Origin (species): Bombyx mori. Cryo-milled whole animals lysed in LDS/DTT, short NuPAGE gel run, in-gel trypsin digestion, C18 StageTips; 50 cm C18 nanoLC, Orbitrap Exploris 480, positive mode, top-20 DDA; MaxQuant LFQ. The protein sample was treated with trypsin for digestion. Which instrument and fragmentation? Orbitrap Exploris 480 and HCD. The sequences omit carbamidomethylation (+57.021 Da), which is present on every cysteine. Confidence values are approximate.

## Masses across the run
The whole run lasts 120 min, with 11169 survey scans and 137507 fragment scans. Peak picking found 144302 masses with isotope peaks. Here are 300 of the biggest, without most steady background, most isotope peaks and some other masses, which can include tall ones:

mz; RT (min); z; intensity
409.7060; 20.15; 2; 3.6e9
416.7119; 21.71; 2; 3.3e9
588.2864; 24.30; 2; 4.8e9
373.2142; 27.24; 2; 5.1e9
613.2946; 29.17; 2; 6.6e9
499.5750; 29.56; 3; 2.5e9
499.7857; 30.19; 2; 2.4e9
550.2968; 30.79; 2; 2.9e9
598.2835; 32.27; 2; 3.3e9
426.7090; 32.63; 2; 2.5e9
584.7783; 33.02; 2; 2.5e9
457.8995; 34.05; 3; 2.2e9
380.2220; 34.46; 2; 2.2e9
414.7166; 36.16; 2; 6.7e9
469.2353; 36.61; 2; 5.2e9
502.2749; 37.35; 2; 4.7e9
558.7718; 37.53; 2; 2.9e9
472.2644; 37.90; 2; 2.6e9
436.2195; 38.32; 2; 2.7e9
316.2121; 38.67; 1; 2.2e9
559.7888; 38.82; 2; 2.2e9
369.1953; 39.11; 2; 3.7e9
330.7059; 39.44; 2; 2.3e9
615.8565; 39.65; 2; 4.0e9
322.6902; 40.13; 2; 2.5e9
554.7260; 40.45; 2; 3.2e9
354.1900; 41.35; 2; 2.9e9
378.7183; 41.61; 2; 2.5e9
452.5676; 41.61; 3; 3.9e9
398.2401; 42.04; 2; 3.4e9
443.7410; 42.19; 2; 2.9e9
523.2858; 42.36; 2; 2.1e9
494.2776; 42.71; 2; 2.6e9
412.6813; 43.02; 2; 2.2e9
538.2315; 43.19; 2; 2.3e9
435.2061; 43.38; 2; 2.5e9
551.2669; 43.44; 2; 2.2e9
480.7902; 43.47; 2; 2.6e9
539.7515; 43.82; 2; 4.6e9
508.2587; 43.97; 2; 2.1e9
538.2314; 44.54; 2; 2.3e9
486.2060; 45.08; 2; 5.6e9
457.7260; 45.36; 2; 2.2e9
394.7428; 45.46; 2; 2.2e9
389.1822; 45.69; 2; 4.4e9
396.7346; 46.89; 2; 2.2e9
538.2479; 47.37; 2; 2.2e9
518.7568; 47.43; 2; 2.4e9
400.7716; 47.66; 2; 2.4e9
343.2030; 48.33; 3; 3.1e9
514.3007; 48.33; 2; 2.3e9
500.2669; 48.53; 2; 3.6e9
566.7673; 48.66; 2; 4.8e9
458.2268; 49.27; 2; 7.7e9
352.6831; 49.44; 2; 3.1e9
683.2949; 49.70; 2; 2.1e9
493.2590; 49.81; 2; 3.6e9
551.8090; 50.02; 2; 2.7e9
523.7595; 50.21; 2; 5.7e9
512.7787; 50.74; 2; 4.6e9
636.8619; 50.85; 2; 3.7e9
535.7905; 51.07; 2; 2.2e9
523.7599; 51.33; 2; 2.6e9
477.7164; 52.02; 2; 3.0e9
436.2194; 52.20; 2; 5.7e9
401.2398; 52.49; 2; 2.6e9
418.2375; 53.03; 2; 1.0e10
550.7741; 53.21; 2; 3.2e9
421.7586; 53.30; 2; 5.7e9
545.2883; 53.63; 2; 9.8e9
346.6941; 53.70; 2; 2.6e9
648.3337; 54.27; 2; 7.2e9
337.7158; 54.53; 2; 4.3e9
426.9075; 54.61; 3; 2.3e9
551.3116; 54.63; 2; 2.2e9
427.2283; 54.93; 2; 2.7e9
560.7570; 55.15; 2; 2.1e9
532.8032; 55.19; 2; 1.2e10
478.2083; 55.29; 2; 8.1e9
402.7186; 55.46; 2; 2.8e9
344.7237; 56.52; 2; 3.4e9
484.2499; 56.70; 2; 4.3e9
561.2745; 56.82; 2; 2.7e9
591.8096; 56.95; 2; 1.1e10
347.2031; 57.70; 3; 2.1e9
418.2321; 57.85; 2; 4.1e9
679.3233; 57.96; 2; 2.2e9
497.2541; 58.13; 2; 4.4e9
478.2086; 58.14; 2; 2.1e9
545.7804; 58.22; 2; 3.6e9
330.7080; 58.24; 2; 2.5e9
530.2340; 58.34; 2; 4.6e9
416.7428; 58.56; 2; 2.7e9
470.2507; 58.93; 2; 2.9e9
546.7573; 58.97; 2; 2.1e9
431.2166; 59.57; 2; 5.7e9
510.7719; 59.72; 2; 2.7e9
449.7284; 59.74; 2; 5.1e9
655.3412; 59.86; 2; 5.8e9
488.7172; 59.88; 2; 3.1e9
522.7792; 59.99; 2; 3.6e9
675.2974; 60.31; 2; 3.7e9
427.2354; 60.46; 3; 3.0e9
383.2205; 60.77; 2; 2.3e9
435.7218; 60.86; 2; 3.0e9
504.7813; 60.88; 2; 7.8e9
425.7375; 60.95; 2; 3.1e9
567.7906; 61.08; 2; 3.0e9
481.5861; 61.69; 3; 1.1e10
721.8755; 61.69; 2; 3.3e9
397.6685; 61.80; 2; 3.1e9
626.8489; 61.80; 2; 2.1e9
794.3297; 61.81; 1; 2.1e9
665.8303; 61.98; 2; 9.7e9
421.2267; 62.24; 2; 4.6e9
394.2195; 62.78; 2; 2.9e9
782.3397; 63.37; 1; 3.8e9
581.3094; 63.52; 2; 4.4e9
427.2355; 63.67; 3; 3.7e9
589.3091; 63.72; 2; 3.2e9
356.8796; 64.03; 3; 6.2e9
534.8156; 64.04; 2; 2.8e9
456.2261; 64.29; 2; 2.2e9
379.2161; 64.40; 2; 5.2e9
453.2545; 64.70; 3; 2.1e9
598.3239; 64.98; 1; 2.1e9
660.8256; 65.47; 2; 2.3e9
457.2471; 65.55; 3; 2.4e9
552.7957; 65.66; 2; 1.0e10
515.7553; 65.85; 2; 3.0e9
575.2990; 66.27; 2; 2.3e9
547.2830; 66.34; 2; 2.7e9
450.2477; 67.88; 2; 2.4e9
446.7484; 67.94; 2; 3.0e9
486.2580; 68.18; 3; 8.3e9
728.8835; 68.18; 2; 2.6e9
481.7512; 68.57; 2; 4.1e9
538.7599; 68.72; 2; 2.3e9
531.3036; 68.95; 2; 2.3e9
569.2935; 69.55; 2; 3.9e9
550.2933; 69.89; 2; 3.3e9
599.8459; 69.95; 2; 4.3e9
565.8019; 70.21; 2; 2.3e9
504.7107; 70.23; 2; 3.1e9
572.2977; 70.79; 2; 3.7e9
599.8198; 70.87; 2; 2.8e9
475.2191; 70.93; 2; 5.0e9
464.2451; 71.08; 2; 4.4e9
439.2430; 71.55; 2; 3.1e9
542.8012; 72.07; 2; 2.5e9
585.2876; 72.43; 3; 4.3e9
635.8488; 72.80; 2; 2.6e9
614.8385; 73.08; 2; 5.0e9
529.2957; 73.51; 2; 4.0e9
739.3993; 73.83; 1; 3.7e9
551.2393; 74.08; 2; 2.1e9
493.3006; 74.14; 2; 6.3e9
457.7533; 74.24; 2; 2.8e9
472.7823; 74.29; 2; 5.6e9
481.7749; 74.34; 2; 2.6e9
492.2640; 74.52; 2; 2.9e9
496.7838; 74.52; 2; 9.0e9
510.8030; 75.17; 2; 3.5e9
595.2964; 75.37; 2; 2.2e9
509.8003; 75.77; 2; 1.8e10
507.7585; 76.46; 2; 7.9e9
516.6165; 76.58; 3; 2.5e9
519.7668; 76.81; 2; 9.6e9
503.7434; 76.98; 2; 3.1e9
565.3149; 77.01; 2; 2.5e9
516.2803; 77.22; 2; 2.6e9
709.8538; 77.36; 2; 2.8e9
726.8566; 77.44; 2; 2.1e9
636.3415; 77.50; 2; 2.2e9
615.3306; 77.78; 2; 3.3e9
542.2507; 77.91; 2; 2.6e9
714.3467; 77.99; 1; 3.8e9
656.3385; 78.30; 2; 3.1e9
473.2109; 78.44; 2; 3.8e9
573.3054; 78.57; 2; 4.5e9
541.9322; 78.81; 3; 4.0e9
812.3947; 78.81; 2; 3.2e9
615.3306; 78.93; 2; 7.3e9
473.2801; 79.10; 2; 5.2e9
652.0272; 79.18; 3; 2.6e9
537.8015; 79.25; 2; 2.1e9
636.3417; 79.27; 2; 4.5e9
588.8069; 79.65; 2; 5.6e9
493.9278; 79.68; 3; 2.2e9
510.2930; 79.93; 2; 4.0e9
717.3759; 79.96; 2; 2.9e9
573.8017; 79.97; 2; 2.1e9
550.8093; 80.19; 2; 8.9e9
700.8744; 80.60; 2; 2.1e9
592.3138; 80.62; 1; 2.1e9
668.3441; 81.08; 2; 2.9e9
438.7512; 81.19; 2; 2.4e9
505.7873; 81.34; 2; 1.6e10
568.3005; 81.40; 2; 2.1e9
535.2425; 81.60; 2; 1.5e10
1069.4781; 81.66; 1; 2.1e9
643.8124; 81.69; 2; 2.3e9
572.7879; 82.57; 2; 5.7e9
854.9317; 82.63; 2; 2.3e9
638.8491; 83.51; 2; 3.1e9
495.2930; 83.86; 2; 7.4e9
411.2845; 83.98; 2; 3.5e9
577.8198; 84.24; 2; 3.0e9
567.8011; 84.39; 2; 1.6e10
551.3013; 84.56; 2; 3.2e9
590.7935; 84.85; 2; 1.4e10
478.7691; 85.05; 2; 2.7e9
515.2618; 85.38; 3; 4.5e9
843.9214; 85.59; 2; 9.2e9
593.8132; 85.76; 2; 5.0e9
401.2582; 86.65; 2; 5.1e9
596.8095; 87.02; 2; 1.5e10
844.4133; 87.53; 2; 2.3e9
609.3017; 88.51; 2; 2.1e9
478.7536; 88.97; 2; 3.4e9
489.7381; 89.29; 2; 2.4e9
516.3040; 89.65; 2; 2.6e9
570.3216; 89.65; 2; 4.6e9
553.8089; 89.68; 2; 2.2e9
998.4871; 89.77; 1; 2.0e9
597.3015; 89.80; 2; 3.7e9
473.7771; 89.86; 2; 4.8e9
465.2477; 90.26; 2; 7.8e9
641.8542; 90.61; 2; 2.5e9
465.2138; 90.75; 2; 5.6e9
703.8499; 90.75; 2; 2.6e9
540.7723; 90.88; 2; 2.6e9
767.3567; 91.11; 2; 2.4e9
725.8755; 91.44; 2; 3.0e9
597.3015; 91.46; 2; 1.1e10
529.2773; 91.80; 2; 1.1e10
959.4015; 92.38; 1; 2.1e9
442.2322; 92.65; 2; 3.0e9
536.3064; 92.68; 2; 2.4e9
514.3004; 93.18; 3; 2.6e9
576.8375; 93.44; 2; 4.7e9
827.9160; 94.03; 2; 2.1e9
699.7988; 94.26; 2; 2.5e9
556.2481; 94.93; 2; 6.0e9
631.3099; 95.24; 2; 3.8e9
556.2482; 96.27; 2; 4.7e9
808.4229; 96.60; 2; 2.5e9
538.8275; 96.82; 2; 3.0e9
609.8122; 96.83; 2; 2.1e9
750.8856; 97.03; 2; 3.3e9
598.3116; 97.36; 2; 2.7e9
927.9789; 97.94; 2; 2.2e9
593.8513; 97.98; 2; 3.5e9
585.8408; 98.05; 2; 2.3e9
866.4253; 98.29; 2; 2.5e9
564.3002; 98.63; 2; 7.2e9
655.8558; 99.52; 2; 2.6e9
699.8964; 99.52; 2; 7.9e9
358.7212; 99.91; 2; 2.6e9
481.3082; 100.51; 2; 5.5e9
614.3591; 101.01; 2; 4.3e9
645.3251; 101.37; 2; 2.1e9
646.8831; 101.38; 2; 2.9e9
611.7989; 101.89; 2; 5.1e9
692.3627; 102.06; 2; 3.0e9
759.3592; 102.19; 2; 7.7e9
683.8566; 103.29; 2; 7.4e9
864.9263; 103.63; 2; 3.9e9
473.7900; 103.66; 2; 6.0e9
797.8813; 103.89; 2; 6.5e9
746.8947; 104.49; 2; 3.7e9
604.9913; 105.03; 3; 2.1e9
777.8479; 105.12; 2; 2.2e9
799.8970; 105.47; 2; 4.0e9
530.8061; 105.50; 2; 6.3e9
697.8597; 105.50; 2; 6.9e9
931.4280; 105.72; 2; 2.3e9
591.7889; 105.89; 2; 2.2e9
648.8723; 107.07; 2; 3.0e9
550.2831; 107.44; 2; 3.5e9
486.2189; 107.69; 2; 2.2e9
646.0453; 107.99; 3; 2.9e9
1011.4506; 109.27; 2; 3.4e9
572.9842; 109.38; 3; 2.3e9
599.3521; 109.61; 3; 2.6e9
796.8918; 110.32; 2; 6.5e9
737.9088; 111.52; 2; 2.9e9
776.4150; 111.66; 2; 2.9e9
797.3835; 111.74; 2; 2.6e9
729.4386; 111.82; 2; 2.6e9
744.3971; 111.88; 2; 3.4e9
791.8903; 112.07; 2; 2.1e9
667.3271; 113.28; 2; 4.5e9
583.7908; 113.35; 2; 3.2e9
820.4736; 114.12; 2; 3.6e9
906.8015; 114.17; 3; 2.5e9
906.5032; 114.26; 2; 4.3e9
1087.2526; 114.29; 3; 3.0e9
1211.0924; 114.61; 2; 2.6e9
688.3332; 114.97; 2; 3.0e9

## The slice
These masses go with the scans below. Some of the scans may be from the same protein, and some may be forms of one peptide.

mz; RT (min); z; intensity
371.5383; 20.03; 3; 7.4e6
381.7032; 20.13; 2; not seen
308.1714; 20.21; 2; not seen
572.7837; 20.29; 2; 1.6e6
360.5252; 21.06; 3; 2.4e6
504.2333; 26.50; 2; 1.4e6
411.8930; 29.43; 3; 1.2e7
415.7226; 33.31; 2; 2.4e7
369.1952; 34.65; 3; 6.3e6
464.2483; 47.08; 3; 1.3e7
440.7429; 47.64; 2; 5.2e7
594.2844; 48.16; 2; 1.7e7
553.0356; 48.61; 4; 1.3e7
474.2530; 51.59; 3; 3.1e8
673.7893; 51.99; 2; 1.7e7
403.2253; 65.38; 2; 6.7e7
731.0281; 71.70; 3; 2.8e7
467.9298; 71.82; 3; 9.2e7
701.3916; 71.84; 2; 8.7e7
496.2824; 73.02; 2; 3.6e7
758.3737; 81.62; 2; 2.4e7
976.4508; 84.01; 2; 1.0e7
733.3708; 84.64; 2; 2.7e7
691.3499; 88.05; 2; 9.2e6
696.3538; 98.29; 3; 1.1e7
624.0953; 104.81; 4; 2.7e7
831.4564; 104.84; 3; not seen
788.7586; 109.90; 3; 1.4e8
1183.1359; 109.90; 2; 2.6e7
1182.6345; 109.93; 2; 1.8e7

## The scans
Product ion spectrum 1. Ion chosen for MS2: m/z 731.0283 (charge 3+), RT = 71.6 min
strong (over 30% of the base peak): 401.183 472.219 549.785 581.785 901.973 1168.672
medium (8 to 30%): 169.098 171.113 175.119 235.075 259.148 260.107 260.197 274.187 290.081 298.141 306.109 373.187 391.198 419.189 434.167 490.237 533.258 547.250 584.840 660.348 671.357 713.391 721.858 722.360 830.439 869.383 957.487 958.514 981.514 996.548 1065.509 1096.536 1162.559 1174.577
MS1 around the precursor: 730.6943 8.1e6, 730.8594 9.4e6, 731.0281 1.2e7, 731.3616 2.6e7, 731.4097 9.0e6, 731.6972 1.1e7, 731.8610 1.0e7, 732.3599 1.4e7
Peptide candidates:
  VCEPSYDTAPLKAENIEVR (0.90)
Source protein: Uncharacterized protein (A0A8R2QU40)
Interpreted peaks: y1 at 175.119, b2 at 260.107, y2 at 274.187, y10^2 at 584.840, y7 at 830.439, y16^2 at 901.973, y17-H2O^2 at 957.487, y10 at 1168.672

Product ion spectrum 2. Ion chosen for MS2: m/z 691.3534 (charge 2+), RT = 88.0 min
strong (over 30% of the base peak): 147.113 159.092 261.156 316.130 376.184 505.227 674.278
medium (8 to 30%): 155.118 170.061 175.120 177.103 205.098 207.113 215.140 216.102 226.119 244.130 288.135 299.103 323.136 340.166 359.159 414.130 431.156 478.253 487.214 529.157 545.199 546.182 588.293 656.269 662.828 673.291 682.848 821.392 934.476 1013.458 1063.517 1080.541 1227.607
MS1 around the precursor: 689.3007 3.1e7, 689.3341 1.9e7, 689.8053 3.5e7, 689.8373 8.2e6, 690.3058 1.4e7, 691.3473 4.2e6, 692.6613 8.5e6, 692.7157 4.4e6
Peptide candidates:
  FGLELDEVTTEK as its M+1 isotope (0.99)
Source protein: Phenylalanine--tRNA ligase beta subunit (FRSB, E0D4V7)
Interpreted peaks: y1 at 147.113, a2 at 177.103, b2 at 205.098, y4 at 478.253, y7 at 821.392, y8 at 934.476, y9 at 1063.517

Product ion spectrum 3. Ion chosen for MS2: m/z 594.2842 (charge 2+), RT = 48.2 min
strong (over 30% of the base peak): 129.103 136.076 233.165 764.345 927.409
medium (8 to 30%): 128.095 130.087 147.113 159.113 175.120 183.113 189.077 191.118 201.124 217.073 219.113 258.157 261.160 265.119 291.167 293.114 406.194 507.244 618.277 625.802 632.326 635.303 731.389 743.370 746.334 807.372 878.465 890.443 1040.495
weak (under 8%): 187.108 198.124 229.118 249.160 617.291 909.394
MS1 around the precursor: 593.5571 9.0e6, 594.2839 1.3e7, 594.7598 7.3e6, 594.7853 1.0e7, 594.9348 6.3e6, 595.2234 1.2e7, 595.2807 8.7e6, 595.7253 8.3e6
Peptide candidates:
  FLYEQTDGSK (0.99)
Source protein: Putative cuticle protein (BmorCPR26, C0H6L7)
Interpreted peaks: y1-H2O at 129.103, y1-NH3 at 130.087, Imm-Y at 136.076, y1 at 147.113, a2 at 233.165, b2 at 261.160, internal YE-CO at 265.119, y3 at 291.167, internal YE at 293.114, y4 at 406.194, y5 at 507.244, y6-H2O at 617.291, y6-NH3 at 618.277, y6 at 635.303, y7-H2O at 746.334, y7 at 764.345, y8-H2O at 909.394, y8 at 927.409, y9 at 1040.495

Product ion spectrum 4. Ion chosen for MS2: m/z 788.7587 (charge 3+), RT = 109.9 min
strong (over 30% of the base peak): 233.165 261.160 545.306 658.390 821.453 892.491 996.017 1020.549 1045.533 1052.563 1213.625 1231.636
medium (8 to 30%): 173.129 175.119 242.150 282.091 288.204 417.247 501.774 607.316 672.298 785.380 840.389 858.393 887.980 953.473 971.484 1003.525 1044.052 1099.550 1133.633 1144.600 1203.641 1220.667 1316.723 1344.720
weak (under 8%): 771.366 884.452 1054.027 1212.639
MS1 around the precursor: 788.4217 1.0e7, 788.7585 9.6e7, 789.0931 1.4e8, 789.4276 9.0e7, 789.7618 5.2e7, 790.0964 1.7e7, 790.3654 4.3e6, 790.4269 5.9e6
Peptide candidates:
  FLITDRPSDVSIQAYLQELR (0.99)
Source protein: Uncharacterized protein (A0A8R2QU40)
Interpreted peaks: y1 at 175.119, a2 at 233.165, internal IQ at 242.150, b2 at 261.160, y2 at 288.204, y3 at 417.247, y8-H2O^2 at 501.774, y4 at 545.306, b11-H2O^2 at 607.316, y5 at 658.390, y6 at 821.453, y15^2 at 887.980, y7 at 892.491, y17^2 at 996.017, y8-NH3 at 1003.525, y8 at 1020.549, y18-NH3^2 at 1044.052, b9 at 1045.533, y18^2 at 1052.563, y9 at 1133.633, b10 at 1144.600, y10-NH3 at 1203.641, b11-H2O at 1213.625, y10 at 1220.667, b11 at 1231.636, a12 at 1316.723, b12 at 1344.720

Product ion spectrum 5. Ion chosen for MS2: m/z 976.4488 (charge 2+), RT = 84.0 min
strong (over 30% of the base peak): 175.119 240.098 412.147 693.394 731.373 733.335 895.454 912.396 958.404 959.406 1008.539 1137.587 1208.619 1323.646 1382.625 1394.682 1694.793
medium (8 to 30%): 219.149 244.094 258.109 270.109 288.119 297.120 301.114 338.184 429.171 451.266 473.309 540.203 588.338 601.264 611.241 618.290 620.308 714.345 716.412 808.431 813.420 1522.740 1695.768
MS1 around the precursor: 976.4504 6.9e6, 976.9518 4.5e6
Peptide candidates:
  EQGDQADAELSDEILYR (0.99)
Source protein: Phenylalanine--tRNA ligase beta subunit (FRSB, E0D4V7)
Interpreted peaks: y1 at 175.119, b2-H2O at 240.098, internal DQ at 244.094, b2 at 258.109, b3-H2O at 297.120, internal QGD at 301.114, y2 at 338.184, b4-H2O at 412.147, internal QGDQ at 429.171, y3 at 451.266, b5-H2O at 540.203, b6-H2O at 611.241, y5 at 693.394, y7 at 895.454, y8 at 1008.539, y9 at 1137.587, y10 at 1208.619, y11 at 1323.646, y12 at 1394.682, y13 at 1522.740, y15 at 1694.793

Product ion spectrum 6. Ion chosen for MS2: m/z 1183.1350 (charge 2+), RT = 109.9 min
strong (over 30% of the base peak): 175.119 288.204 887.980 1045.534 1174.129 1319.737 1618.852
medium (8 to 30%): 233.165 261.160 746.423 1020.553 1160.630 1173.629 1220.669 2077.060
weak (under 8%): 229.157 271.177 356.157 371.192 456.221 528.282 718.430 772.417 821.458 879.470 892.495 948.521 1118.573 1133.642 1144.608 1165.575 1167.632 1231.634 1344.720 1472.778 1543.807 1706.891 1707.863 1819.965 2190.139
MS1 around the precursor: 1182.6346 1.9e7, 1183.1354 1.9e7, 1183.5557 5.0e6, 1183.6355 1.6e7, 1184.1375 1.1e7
Peptide candidates:
  FLITDRPSDVSIQAYLQELR as its M+1 isotope (0.99)
Source protein: Uncharacterized protein (A0A8R2QU40)
Interpreted peaks: y1 at 175.119, a2 at 233.165, b2 at 261.160, y2-NH3 at 271.177, y2 at 288.204, internal LQE at 371.192, internal DRPS at 456.221, y4-NH3 at 528.282, a6 at 718.430, b6 at 746.423, b14^2 at 772.417, y6 at 821.458, y15-NH3^2 at 879.470, y15^2 at 887.980, y7 at 892.495, y8 at 1020.553, b9 at 1045.534, y9 at 1133.642, b10 at 1144.608, precursor-H2O^2 at 1173.629, precursor-NH3^2 at 1174.129, y10 at 1220.669, b11 at 1231.634, y11 at 1319.737, b12 at 1344.720, b13 at 1472.778, b14 at 1543.807, y14 at 1618.852, b15 at 1706.891, b16 at 1819.965, b18 at 2077.060, b19 at 2190.139

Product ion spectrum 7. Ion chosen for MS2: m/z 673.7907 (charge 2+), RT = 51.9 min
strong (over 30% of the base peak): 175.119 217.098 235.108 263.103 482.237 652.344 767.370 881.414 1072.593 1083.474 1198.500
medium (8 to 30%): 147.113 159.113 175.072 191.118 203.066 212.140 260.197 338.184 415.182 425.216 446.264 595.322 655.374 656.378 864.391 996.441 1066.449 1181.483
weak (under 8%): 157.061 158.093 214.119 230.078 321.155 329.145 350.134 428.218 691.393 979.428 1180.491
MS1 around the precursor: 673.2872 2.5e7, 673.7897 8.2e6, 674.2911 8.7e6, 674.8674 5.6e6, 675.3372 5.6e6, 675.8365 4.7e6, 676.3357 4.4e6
Peptide candidates:
  FDSDNDGLGSYR as its M+1 isotope (0.99)
Source protein: Putative cuticle protein (BmorCPR26, C0H6L7)
Interpreted peaks: y1-NH3 at 158.093, internal DS-CO at 175.072, y1 at 175.119, internal DS at 203.066, internal DN at 230.078, a2 at 235.108, b2 at 263.103, y2-NH3 at 321.155, y2 at 338.184, b3 at 350.134, y3 at 425.216, y4 at 482.237, y5 at 595.322, y6 at 652.344, y7 at 767.370, y8-NH3 at 864.391, y8 at 881.414, y9 at 996.441, y10-NH3 at 1066.449, y10 at 1083.474, y11-H2O at 1180.491, y11-NH3 at 1181.483, y11 at 1198.500

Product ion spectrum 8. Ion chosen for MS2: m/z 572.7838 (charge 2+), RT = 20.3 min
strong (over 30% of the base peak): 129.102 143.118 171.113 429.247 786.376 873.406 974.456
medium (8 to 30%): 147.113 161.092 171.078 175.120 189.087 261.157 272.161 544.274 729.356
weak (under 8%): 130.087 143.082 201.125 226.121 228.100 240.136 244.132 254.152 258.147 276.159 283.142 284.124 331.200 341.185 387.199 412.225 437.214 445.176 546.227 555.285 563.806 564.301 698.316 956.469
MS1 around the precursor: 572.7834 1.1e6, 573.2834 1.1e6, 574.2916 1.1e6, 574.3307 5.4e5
Peptide candidates:
  AVTSGGQDPANK (0.99)
Source protein: Phenylalanine--tRNA ligase beta subunit (FRSB, E0D4V7)
Interpreted peaks: y1-H2O at 129.102, y1-NH3 at 130.087, a2 at 143.118, y1 at 147.113, internal TS-CO at 161.092, internal TS-H2O at 171.078, b2 at 171.113, internal TS at 189.087, internal VT at 201.125, y2-NH3 at 244.132, b3-H2O at 254.152, y2 at 261.157, b3 at 272.161, internal PAN at 283.142, internal DPA at 284.124, b4-H2O at 341.185, y4 at 429.247, y5 at 544.274, b8-H2O at 698.316, y7 at 729.356, y8 at 786.376, y9 at 873.406, y10 at 974.456

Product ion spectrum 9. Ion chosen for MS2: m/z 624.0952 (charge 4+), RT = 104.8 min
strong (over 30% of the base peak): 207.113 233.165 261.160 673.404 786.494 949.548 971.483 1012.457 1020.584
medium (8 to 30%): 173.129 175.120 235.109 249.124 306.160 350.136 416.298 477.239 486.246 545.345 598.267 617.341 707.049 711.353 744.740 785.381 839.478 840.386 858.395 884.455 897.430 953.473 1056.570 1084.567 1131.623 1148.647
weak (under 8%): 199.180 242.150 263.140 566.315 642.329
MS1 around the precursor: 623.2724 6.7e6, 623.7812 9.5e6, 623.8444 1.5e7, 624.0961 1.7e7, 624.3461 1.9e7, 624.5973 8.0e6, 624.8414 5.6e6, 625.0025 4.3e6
Peptide candidates:
  FLITDRPSDVSIQAYLQELRK as its M+1 isotope (0.90)
Source protein: Uncharacterized protein (A0A8R2QU40)
Interpreted peaks: internal AY-CO at 207.113, a2 at 233.165, internal AY at 235.109, internal IQ at 242.150, b2 at 261.160, y3 at 416.298, y4 at 545.345, y9-NH3^2 at 566.315, y5 at 673.404, y18^3 at 707.049, y19^3 at 744.740, y6 at 786.494, y7 at 949.548, y8 at 1020.584, y9-NH3 at 1131.623, y9 at 1148.647

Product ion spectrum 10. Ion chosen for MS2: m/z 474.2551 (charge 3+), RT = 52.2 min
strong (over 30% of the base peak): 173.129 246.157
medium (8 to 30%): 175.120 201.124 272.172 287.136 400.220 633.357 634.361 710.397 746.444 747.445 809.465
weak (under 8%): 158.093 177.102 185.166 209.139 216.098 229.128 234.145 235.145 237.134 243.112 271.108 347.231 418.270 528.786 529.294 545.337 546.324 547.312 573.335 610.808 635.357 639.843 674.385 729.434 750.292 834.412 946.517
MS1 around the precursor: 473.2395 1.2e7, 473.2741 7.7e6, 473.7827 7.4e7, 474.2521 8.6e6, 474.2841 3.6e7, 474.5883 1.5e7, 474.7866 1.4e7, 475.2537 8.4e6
Peptide candidates:
  AAGFQHVHGLLDR (0.99)
Source protein: Phenylalanine--tRNA ligase beta subunit (FRSB, E0D4V7)
Interpreted peaks: y1-NH3 at 158.093, y1 at 175.120, y9-H2O^2 at 528.786, y5 at 573.335, y11^2 at 639.843, y6 at 710.397, y7 at 809.465, y8 at 946.517

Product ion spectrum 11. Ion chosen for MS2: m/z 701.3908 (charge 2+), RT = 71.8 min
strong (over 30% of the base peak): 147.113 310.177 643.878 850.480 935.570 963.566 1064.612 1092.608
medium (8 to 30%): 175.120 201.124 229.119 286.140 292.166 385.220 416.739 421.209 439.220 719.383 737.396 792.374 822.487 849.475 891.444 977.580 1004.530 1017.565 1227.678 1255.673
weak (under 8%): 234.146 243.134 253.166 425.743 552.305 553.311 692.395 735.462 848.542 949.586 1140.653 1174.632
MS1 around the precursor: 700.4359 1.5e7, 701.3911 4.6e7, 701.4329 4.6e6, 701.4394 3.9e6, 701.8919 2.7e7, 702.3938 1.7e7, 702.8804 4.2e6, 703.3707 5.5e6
Peptide candidates:
  DIRPAPSLIEYK (0.99)
Source protein: Uncharacterized protein (A0A8R2QU40)
Interpreted peaks: y1 at 147.113, a2 at 201.124, b2 at 229.119, internal IE at 243.134, y2-H2O at 292.166, y2 at 310.177, b3 at 385.220, b8-H2O^2 at 416.739, y3-H2O at 421.209, b8^2 at 425.743, y3 at 439.220, y4 at 552.305, b5 at 553.311, y11^2 at 643.878, b7-H2O at 719.383, b7 at 737.396, a8 at 822.487, y7 at 849.475, b8 at 850.480, a9 at 935.570, b9 at 963.566, y9 at 1017.565, a10 at 1064.612, b10 at 1092.608, a11 at 1227.678, b11 at 1255.673
Likely co-fragmented peptide: VEGLIVGEDVASSK [z=2] - y2 at 234.146, b3 at 286.140, y8 at 792.374, y9 at 891.444, y10 at 1004.530, y12 at 1174.632

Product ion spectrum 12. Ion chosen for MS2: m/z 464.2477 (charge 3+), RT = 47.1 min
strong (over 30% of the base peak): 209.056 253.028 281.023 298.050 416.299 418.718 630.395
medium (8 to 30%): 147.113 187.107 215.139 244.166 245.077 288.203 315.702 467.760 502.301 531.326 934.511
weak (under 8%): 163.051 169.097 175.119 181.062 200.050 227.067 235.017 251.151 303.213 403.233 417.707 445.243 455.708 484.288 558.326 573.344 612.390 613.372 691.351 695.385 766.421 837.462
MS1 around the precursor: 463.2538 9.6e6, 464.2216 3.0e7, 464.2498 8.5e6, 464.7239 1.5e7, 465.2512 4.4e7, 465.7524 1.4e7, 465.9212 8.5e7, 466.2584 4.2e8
Peptide candidates:
  IEDVPAAHISNPK (0.90)
Source protein: Phenylalanine--tRNA ligase beta subunit (FRSB, E0D4V7)
Interpreted peaks: y1 at 147.113, a2 at 215.139, y2 at 244.166, y4 at 445.243, y9^2 at 467.760, y5 at 558.326, y6 at 695.385, y7 at 766.421, y8 at 837.462, y9 at 934.511

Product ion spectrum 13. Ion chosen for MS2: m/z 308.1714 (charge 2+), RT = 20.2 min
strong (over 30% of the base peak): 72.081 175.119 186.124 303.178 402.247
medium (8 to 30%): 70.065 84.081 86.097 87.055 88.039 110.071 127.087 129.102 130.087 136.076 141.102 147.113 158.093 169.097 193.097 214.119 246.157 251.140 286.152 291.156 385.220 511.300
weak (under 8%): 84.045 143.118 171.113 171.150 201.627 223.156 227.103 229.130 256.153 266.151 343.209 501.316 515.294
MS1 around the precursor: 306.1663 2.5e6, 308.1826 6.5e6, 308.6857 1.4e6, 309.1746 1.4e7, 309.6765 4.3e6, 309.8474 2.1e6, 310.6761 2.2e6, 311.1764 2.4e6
Peptide candidates: none found

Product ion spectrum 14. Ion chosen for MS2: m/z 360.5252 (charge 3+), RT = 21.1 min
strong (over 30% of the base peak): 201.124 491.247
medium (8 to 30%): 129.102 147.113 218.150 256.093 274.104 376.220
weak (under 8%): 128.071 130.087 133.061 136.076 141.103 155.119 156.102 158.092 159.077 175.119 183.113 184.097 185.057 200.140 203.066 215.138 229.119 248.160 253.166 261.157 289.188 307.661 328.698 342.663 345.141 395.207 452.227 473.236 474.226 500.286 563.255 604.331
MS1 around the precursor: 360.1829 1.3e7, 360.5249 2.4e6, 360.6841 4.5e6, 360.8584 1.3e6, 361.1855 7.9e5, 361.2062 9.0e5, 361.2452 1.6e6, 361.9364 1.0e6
Peptide candidates:
  IRTEQGGYR (0.90)
Source protein: Vinculin (A0A8R2M8N6)
Interpreted peaks: Imm-Y at 136.076, y1-NH3 at 158.092, y1 at 175.119, b2-NH3 at 253.166, y3 at 395.207, y4 at 452.227, b4 at 500.286, y5-NH3 at 563.255

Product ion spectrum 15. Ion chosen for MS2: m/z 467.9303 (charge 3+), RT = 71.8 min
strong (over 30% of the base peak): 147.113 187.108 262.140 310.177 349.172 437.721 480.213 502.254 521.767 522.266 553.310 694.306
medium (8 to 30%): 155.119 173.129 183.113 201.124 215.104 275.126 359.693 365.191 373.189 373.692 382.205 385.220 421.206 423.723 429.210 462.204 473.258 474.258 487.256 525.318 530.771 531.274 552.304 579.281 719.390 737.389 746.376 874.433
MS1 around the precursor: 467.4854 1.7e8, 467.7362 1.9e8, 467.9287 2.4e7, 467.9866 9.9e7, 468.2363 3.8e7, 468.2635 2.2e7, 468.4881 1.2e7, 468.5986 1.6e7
The same neutral mass as scan 11, at another charge and at about the same time. The peaks in common include that scan's b3, b5, b7, y1, y2 and y4.
Peptide candidates:
  DIRPAPSLIEYK (0.99)
Source protein: Uncharacterized protein (A0A8R2QU40)
Interpreted peaks: y1 at 147.113, a2 at 201.124, y2 at 310.177, b3 at 385.220, y3-H2O at 421.206, a5 at 525.318, y4 at 552.304, b5 at 553.310, b7-H2O at 719.390, b7 at 737.389
Likely co-fragmented peptide: LNHHPFQVSIDVMSDK [z=4] - y2 at 262.140, y3 at 349.172, y4 at 480.213, b4 at 502.254, y5 at 579.281, y6 at 694.306, b6 at 746.376, b7 at 874.433

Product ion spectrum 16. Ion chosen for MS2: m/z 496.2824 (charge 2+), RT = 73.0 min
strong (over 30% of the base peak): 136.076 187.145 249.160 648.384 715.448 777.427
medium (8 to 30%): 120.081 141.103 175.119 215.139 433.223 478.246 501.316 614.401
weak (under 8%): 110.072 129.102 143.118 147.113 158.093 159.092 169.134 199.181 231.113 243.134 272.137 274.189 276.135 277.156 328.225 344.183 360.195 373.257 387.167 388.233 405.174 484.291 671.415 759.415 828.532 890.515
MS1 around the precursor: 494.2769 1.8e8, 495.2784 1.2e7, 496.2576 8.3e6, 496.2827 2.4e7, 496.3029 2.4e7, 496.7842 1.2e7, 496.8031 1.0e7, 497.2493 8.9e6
Peptide candidates:
  TLEFQVVR (0.99)
Source protein: Phenylalanine--tRNA ligase beta subunit (FRSB, E0D4V7)
Interpreted peaks: Imm-F at 120.081, y1-NH3 at 158.093, y1 at 175.119, a2 at 187.145, b2 at 215.139, internal LE at 243.134, y2 at 274.189, internal FQ at 276.135, b3 at 344.183, y3 at 373.257, y4-NH3 at 484.291, y4 at 501.316, y5 at 648.384, y6-H2O at 759.415, y6 at 777.427, y7 at 890.515
Likely co-fragmented peptide: YITIIVNR [z=2] - b2 at 277.156, y3 at 388.233, y5 at 614.401, y6 at 715.448, y7 at 828.532

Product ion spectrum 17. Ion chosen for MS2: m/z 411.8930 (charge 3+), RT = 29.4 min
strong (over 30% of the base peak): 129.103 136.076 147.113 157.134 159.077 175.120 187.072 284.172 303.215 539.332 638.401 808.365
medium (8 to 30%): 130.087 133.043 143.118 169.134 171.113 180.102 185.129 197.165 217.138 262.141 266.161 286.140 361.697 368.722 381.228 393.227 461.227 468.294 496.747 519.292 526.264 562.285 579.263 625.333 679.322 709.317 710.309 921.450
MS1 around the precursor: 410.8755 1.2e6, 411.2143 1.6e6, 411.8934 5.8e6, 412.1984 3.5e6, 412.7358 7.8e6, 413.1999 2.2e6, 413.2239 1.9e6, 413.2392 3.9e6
Peptide candidates:
  KLALECTDKR (0.99)
Source protein: Vinculin (A0A8R2M8N6)
Interpreted peaks: Imm-C(cam) at 133.043, y1 at 175.120, y2 at 303.215, y7^2 at 461.227, y8^2 at 496.747, y4 at 519.292, y5 at 679.322, y6 at 808.365, y7 at 921.450
Likely co-fragmented peptide: DAVAAIHK [z=2] - y1 at 147.113, b2 at 187.072, y2 at 284.172, b3 at 286.140, y4 at 468.294, y5 at 539.332, y6 at 638.401

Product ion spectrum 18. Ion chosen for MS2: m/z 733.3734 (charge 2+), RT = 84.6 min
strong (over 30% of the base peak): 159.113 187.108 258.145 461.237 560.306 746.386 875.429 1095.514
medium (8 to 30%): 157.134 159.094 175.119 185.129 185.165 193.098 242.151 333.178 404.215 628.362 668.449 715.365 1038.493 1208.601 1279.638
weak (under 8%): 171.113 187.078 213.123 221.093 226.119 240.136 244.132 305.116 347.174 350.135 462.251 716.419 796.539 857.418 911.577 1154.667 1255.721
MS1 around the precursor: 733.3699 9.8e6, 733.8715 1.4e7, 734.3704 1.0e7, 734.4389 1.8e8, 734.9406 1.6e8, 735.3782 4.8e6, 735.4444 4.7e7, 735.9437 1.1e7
Peptide candidates:
  SVALGYEWVGAGEK (0.75)
Interpreted peaks: internal AL-CO at 157.134, Imm-W at 159.094, a2 at 159.113, internal VA at 171.113, internal AL at 185.129, b2 at 187.108, internal GY-CO at 193.098, internal GY at 221.093, b3-H2O at 240.136, internal ALG at 242.151, b3 at 258.145, y3 at 333.178, internal GYE at 350.135, y4 at 404.215, y5 at 461.237, y6 at 560.306, y7 at 746.386, y8-H2O at 857.418, y8 at 875.429, y9 at 1038.493, y10 at 1095.514, y11 at 1208.601, y12 at 1279.638

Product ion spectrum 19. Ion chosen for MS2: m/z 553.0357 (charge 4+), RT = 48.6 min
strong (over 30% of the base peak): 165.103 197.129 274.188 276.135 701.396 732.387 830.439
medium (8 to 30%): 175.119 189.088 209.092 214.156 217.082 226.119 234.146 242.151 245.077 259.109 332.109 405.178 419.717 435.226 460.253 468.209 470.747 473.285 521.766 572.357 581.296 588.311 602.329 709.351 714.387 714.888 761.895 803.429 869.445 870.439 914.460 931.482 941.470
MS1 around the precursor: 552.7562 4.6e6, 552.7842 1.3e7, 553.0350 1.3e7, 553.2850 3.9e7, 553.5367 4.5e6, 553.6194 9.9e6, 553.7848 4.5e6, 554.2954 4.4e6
Peptide candidates:
  DKAENKPESAVAVHCVAGLGR as its M+1 isotope (0.85)
Source protein: Uncharacterized protein (A0A8R2QU40)
Interpreted peaks: y1 at 175.119, b2-H2O at 226.119, y8^2 at 435.226, y5 at 473.285, y6 at 572.357, y7 at 732.387, y15^2 at 761.895, y8 at 869.445

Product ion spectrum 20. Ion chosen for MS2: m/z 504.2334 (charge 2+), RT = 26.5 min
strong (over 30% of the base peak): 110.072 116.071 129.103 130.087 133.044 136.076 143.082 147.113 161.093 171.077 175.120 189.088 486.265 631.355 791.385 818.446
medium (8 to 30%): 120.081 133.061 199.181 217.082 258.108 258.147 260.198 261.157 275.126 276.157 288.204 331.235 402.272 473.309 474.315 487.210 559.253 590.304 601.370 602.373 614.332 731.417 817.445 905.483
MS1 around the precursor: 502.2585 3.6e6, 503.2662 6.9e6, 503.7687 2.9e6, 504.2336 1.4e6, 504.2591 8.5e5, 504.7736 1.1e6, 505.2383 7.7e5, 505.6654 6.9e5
Peptide candidates: unidentified
Some peaks fit a peptide that may have been co-isolated: TSSEQAAAIK [z=2] - y1 at 147.113, b2 at 189.088, y2 at 260.198, y3 at 331.235, y4 at 402.272, y5 at 473.309, y6 at 601.370, y8 at 817.445

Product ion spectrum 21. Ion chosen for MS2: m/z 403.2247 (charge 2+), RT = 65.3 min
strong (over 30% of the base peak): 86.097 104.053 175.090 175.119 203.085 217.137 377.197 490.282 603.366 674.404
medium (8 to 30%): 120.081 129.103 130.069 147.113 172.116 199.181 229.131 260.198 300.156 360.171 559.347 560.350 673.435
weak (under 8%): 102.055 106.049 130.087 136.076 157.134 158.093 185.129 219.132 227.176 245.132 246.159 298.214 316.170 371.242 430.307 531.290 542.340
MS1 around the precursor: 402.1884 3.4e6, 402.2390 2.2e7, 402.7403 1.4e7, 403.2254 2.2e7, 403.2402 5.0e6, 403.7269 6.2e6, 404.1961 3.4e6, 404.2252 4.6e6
Peptide candidates:
  MAILMAR (0.99)
Source protein: Vinculin (A0A8R2M8N6)
Interpreted peaks: Imm-L/I at 86.097, Imm-M at 104.053, internal AI-CO at 157.134, y1-NH3 at 158.093, a2 at 175.090, y1 at 175.119, internal AI at 185.129, internal IL-CO at 199.181, b2 at 203.085, internal LM-CO at 217.137, internal IL at 227.176, y2-NH3 at 229.131, internal LM at 245.132, y2 at 246.159, internal AIL at 298.214, b3 at 316.170, y3-NH3 at 360.171, y3 at 377.197, y4 at 490.282, y5 at 603.366, y6 at 674.404

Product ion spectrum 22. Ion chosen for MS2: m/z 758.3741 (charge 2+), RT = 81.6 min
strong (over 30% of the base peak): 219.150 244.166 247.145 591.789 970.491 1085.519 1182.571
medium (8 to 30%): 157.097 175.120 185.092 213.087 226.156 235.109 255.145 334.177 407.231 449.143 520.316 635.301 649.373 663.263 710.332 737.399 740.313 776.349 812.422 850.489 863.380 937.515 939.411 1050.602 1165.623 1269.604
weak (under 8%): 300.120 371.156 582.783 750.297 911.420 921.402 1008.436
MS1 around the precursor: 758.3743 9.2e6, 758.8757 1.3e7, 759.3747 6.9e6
Peptide candidates:
  VFSPDGTYELYPK (0.99)
Source protein: Phenylalanine--tRNA ligase beta subunit (FRSB, E0D4V7)
Interpreted peaks: internal SP-CO at 157.097, internal SP at 185.092, internal PD at 213.087, a2 at 219.150, y2-H2O at 226.156, internal FS at 235.109, y2 at 244.166, b2 at 247.145, internal SPD at 300.120, b3 at 334.177, internal PDGT at 371.156, y3 at 407.231, y4 at 520.316, y10-H2O^2 at 582.783, y10^2 at 591.789, y11^2 at 635.301, internal PDGTYE at 663.263, y6 at 812.422, y8 at 970.491, y9 at 1085.519, y10 at 1182.571, y11 at 1269.604

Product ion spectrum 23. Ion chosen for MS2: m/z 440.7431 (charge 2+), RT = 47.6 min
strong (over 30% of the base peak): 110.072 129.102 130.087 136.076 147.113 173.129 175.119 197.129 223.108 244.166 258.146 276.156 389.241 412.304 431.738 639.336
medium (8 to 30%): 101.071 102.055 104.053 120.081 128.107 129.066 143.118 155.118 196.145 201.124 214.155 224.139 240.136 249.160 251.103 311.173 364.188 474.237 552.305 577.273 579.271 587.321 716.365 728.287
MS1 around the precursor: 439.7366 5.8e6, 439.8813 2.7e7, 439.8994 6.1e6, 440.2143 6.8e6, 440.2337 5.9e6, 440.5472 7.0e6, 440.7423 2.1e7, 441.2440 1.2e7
Peptide candidates:
  QLSYLEK (0.99)
Source protein: Uncharacterized protein (A0A8R2QU40)
Interpreted peaks: a1 at 101.071, Imm-E at 102.055, y1-H2O at 129.102, y1-NH3 at 130.087, Imm-Y at 136.076, y1 at 147.113, internal LS-CO at 173.129, internal LS at 201.124, a2 at 214.155, internal SY-CO at 223.108, b2-H2O at 224.139, internal SY at 251.103, y2-H2O at 258.146, y2 at 276.156, b3-H2O at 311.173, internal LSY at 364.188, y3 at 389.241, precursor-H2O^2 at 431.738, b4-H2O at 474.237, y4 at 552.305, b5-H2O at 587.321, y5 at 639.336, b6-H2O at 716.365

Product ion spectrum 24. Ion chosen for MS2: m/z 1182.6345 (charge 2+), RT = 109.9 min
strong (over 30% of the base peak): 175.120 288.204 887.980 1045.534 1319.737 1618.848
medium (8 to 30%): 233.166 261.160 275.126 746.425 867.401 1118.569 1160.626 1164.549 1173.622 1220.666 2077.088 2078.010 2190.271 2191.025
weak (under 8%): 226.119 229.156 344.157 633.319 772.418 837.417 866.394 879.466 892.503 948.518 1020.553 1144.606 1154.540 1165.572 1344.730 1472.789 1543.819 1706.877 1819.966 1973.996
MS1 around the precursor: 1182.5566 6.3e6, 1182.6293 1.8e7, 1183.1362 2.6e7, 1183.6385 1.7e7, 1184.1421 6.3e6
The same neutral mass as scan 4, at another charge and at about the same time. Recurring here: that scan's b10, b12, y1, y2, y7, y8, y10 and y15^2.
Peptide candidates:
  FLITDRPSDVSIQAYLQELR (0.99)
Source protein: Uncharacterized protein (A0A8R2QU40)
Interpreted peaks: y1 at 175.120, a2 at 233.166, b2 at 261.160, y2 at 288.204, b6 at 746.425, b14^2 at 772.418, y15-NH3^2 at 879.466, y15^2 at 887.980, y7 at 892.503, y8 at 1020.553, b9 at 1045.534, b10 at 1144.606, precursor-H2O^2 at 1173.622, y10 at 1220.666, y11 at 1319.737, b12 at 1344.730, b13 at 1472.789, b14 at 1543.819, y14 at 1618.848, b15 at 1706.877, b16 at 1819.966, y17-NH3 at 1973.996, b18 at 2077.088

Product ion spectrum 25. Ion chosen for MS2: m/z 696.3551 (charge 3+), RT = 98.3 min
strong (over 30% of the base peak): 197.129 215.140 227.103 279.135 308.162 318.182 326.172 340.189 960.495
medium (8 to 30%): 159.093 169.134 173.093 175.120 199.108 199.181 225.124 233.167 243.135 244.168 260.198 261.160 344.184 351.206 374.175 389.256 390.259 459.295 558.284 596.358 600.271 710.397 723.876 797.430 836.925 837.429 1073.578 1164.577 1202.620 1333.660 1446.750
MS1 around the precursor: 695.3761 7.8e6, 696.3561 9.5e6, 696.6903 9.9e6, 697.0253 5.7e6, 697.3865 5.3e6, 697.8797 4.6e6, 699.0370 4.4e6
Peptide candidates:
  ELTAPELMELYSNHAQLK (0.99)
Source protein: Phenylalanine--tRNA ligase beta subunit (FRSB, E0D4V7)
Interpreted peaks: internal TA at 173.093, internal PE-CO at 199.108, a2 at 215.140, b2-H2O at 225.124, internal PE at 227.103, b2 at 243.135, y2 at 260.198, b3-H2O at 326.172, internal PEL at 340.189, b3 at 344.184, internal ELM at 374.175, y4 at 459.295, y5 at 596.358, internal PELME at 600.271, y6 at 710.397, y12^2 at 723.876, y7 at 797.430, y14^2 at 836.925, y14^2 isotope at 837.429, y8 at 960.495, y9 at 1073.578, y10 at 1202.620, y11 at 1333.660, y12 at 1446.750

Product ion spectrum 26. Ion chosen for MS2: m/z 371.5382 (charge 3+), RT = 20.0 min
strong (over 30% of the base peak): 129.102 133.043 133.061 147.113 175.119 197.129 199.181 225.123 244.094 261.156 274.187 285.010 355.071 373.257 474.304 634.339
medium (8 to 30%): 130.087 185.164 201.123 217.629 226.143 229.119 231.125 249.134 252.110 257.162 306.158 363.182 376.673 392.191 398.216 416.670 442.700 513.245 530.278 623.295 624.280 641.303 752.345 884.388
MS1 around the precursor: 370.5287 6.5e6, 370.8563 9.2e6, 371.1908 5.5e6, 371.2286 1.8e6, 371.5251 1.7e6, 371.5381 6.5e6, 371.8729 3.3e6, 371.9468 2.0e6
Peptide candidates:
  KHNVCTVVR (0.99)
Source protein: Uncharacterized protein (A0A8R2QU40)
Interpreted peaks: Imm-C(cam) at 133.043, y1 at 175.119, b2-NH3 at 249.134, y2-NH3 at 257.162, y2 at 274.187, b3-NH3 at 363.182, y3 at 373.257, y4 at 474.304, y5 at 634.339

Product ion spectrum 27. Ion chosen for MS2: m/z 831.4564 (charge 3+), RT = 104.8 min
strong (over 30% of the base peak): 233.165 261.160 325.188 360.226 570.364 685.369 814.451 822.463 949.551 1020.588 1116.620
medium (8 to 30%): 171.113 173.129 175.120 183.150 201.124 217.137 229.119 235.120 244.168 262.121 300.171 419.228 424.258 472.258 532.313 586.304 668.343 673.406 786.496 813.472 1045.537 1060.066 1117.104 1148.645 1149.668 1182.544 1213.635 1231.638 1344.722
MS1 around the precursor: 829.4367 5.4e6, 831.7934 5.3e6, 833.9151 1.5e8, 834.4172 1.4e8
Compared with scan 24, the neutral mass is about 128.09 Da heavier. Recurring here: that scan's b2, b9 and b12. Moved by the same mass: that scan's y7 to 1020.588 (y8 here), y8 to 1148.645 (y9 here).
Peptide candidates:
  FLITDRPSDVSIQAYLQELRK (0.90)
Source protein: Uncharacterized protein (A0A8R2QU40)
Interpreted peaks: a2 at 233.165, b2 at 261.160, y5 at 673.406, y7 at 949.551, y8 at 1020.588, b9 at 1045.537, y18^2 at 1060.066, y9 at 1148.645, b11-H2O at 1213.635, b11 at 1231.638, b12 at 1344.722

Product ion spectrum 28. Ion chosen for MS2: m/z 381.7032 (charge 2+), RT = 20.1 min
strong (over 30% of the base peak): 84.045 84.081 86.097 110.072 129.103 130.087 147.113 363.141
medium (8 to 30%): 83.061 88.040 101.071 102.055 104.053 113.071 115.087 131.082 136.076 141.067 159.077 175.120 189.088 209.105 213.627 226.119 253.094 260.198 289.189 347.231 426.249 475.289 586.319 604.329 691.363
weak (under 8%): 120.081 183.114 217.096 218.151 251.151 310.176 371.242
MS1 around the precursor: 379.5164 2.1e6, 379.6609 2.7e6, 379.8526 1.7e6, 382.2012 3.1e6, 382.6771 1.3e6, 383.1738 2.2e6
Peptide candidates:
  ASEGASIK (0.95)
Source protein: Vinculin (A0A8R2M8N6)
Interpreted peaks: Imm-E-H2O at 84.045, Imm-K-NH3 at 84.081, Imm-L/I at 86.097, Imm-E at 102.055, y1-H2O at 129.103, y1-NH3 at 130.087, a2 at 131.082, b2-H2O at 141.067, y1 at 147.113, b2 at 159.077, y2 at 260.198, y3 at 347.231, y5 at 475.289, y6-H2O at 586.319, y6 at 604.329, y7 at 691.363

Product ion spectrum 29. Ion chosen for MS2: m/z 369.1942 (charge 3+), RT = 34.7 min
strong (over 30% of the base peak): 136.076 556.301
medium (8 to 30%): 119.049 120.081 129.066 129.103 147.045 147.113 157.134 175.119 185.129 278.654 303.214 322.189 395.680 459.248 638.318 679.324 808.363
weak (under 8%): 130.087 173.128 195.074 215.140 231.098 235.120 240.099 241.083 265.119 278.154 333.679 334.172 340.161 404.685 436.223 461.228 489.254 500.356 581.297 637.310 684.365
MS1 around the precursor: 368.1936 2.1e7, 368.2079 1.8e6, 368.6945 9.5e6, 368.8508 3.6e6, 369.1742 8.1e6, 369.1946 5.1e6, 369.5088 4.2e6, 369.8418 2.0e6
Compared with scan 17, this peptide measures about 128.10 Da lighter. The peaks in common include that scan's y1, y2, y5, y6 and y7^2.
Peptide candidates:
  LALECTDKR (0.99)
Source protein: Vinculin (A0A8R2M8N6)
Interpreted peaks: a2 at 157.134, y1 at 175.119, b2 at 185.129, y2 at 303.214, y5^2 at 340.161, y6-H2O^2 at 395.680, y6^2 at 404.685, y7^2 at 461.228, y5 at 679.324, y6 at 808.363

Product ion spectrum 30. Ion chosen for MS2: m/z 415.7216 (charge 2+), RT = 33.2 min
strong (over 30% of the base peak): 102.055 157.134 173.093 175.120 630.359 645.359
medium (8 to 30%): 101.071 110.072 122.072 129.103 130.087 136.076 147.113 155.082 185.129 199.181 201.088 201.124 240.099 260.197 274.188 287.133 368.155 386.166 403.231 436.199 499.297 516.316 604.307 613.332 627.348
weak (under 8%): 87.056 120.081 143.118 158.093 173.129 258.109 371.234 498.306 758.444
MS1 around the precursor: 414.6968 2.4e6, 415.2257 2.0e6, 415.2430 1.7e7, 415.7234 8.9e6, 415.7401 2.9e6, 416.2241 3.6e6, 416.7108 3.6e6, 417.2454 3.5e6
Peptide candidates:
  AENIEVR (0.99)
Source protein: Uncharacterized protein (A0A8R2QU40)
Interpreted peaks: Imm-N at 87.056, Imm-E at 102.055, y1-NH3 at 158.093, a2 at 173.093, y1 at 175.120, b2 at 201.088, y2 at 274.188, a3 at 287.133, y3 at 403.231, y4-H2O at 498.306, y4 at 516.316, y5-NH3 at 613.332, y5 at 630.359

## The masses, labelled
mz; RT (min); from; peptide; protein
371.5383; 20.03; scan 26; KHNVCTVVR; Uncharacterized protein (A0A8R2QU40)
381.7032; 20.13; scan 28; ASEGASIK; Vinculin (A0A8R2M8N6)
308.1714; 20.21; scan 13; no label; -
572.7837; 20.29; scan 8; AVTSGGQDPANK; FRSB
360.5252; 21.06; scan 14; IRTEQGGYR; Vinculin (A0A8R2M8N6)
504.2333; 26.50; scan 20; no label; -
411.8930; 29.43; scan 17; KLALECTDKR; Vinculin (A0A8R2M8N6)
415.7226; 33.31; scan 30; AENIEVR; Uncharacterized protein (A0A8R2QU40)
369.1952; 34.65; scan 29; LALECTDKR; Vinculin (A0A8R2M8N6)
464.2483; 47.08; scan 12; IEDVPAAHISNPK; FRSB
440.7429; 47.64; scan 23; QLSYLEK; Uncharacterized protein (A0A8R2QU40)
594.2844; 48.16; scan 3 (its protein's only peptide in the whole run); FLYEQTDGSK; BmorCPR26 (rests on one peptide)
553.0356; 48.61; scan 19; DKAENKPESAVAVHCVAGLGR as its M+1 isotope; Uncharacterized protein (A0A8R2QU40)
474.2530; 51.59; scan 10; AAGFQHVHGLLDR; FRSB
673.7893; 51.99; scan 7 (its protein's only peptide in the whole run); FDSDNDGLGSYR as its M+1 isotope; BmorCPR26 (rests on one peptide)
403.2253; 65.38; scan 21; MAILMAR; Vinculin (A0A8R2M8N6)
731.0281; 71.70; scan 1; VCEPSYDTAPLKAENIEVR; Uncharacterized protein (A0A8R2QU40)
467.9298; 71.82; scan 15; DIRPAPSLIEYK; Uncharacterized protein (A0A8R2QU40)
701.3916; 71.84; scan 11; DIRPAPSLIEYK; Uncharacterized protein (A0A8R2QU40)
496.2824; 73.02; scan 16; TLEFQVVR; FRSB
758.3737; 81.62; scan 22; VFSPDGTYELYPK; FRSB
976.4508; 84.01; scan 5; EQGDQADAELSDEILYR; FRSB
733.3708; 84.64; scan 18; SVALGYEWVGAGEK (uncertain); -
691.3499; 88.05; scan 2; FGLELDEVTTEK as its M+1 isotope; FRSB
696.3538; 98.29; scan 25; ELTAPELMELYSNHAQLK; FRSB
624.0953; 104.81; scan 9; FLITDRPSDVSIQAYLQELRK as its M+1 isotope; Uncharacterized protein (A0A8R2QU40)
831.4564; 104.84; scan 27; FLITDRPSDVSIQAYLQELRK; Uncharacterized protein (A0A8R2QU40)
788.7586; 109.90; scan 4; FLITDRPSDVSIQAYLQELR; Uncharacterized protein (A0A8R2QU40)
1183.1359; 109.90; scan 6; FLITDRPSDVSIQAYLQELR as its M+1 isotope; Uncharacterized protein (A0A8R2QU40)
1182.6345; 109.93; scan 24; FLITDRPSDVSIQAYLQELR; Uncharacterized protein (A0A8R2QU40)

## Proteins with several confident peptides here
- Scans 1, 4, 6, 9, 11, 15, 19, 23, 24, 26, 27 and 30: 8 peptides of Uncharacterized protein (A0A8R2QU40). These scans cover residues 5-16, 20-67, 91-111 and 146-152 of its 171 residues.
- Scans 2, 5, 8, 10, 12, 16, 22 and 25: 8 peptides of Phenylalanine--tRNA ligase beta subunit (FRSB, E0D4V7). These scans cover residues 31-42, 48-64, 190-207, 288-300, 381-392, 428-448 and 502-514 of its 583 residues.
- Scans 3 and 7: 2 peptides of Putative cuticle protein (BmorCPR26, C0H6L7). These scans cover residues 31-52 of its 118 residues.
- Scans 14, 17, 21, 28 and 29: 5 peptides of Vinculin (A0A8R2M8N6). These scans cover residues 824-830, 866-875 and 937-953 of its 965 residues.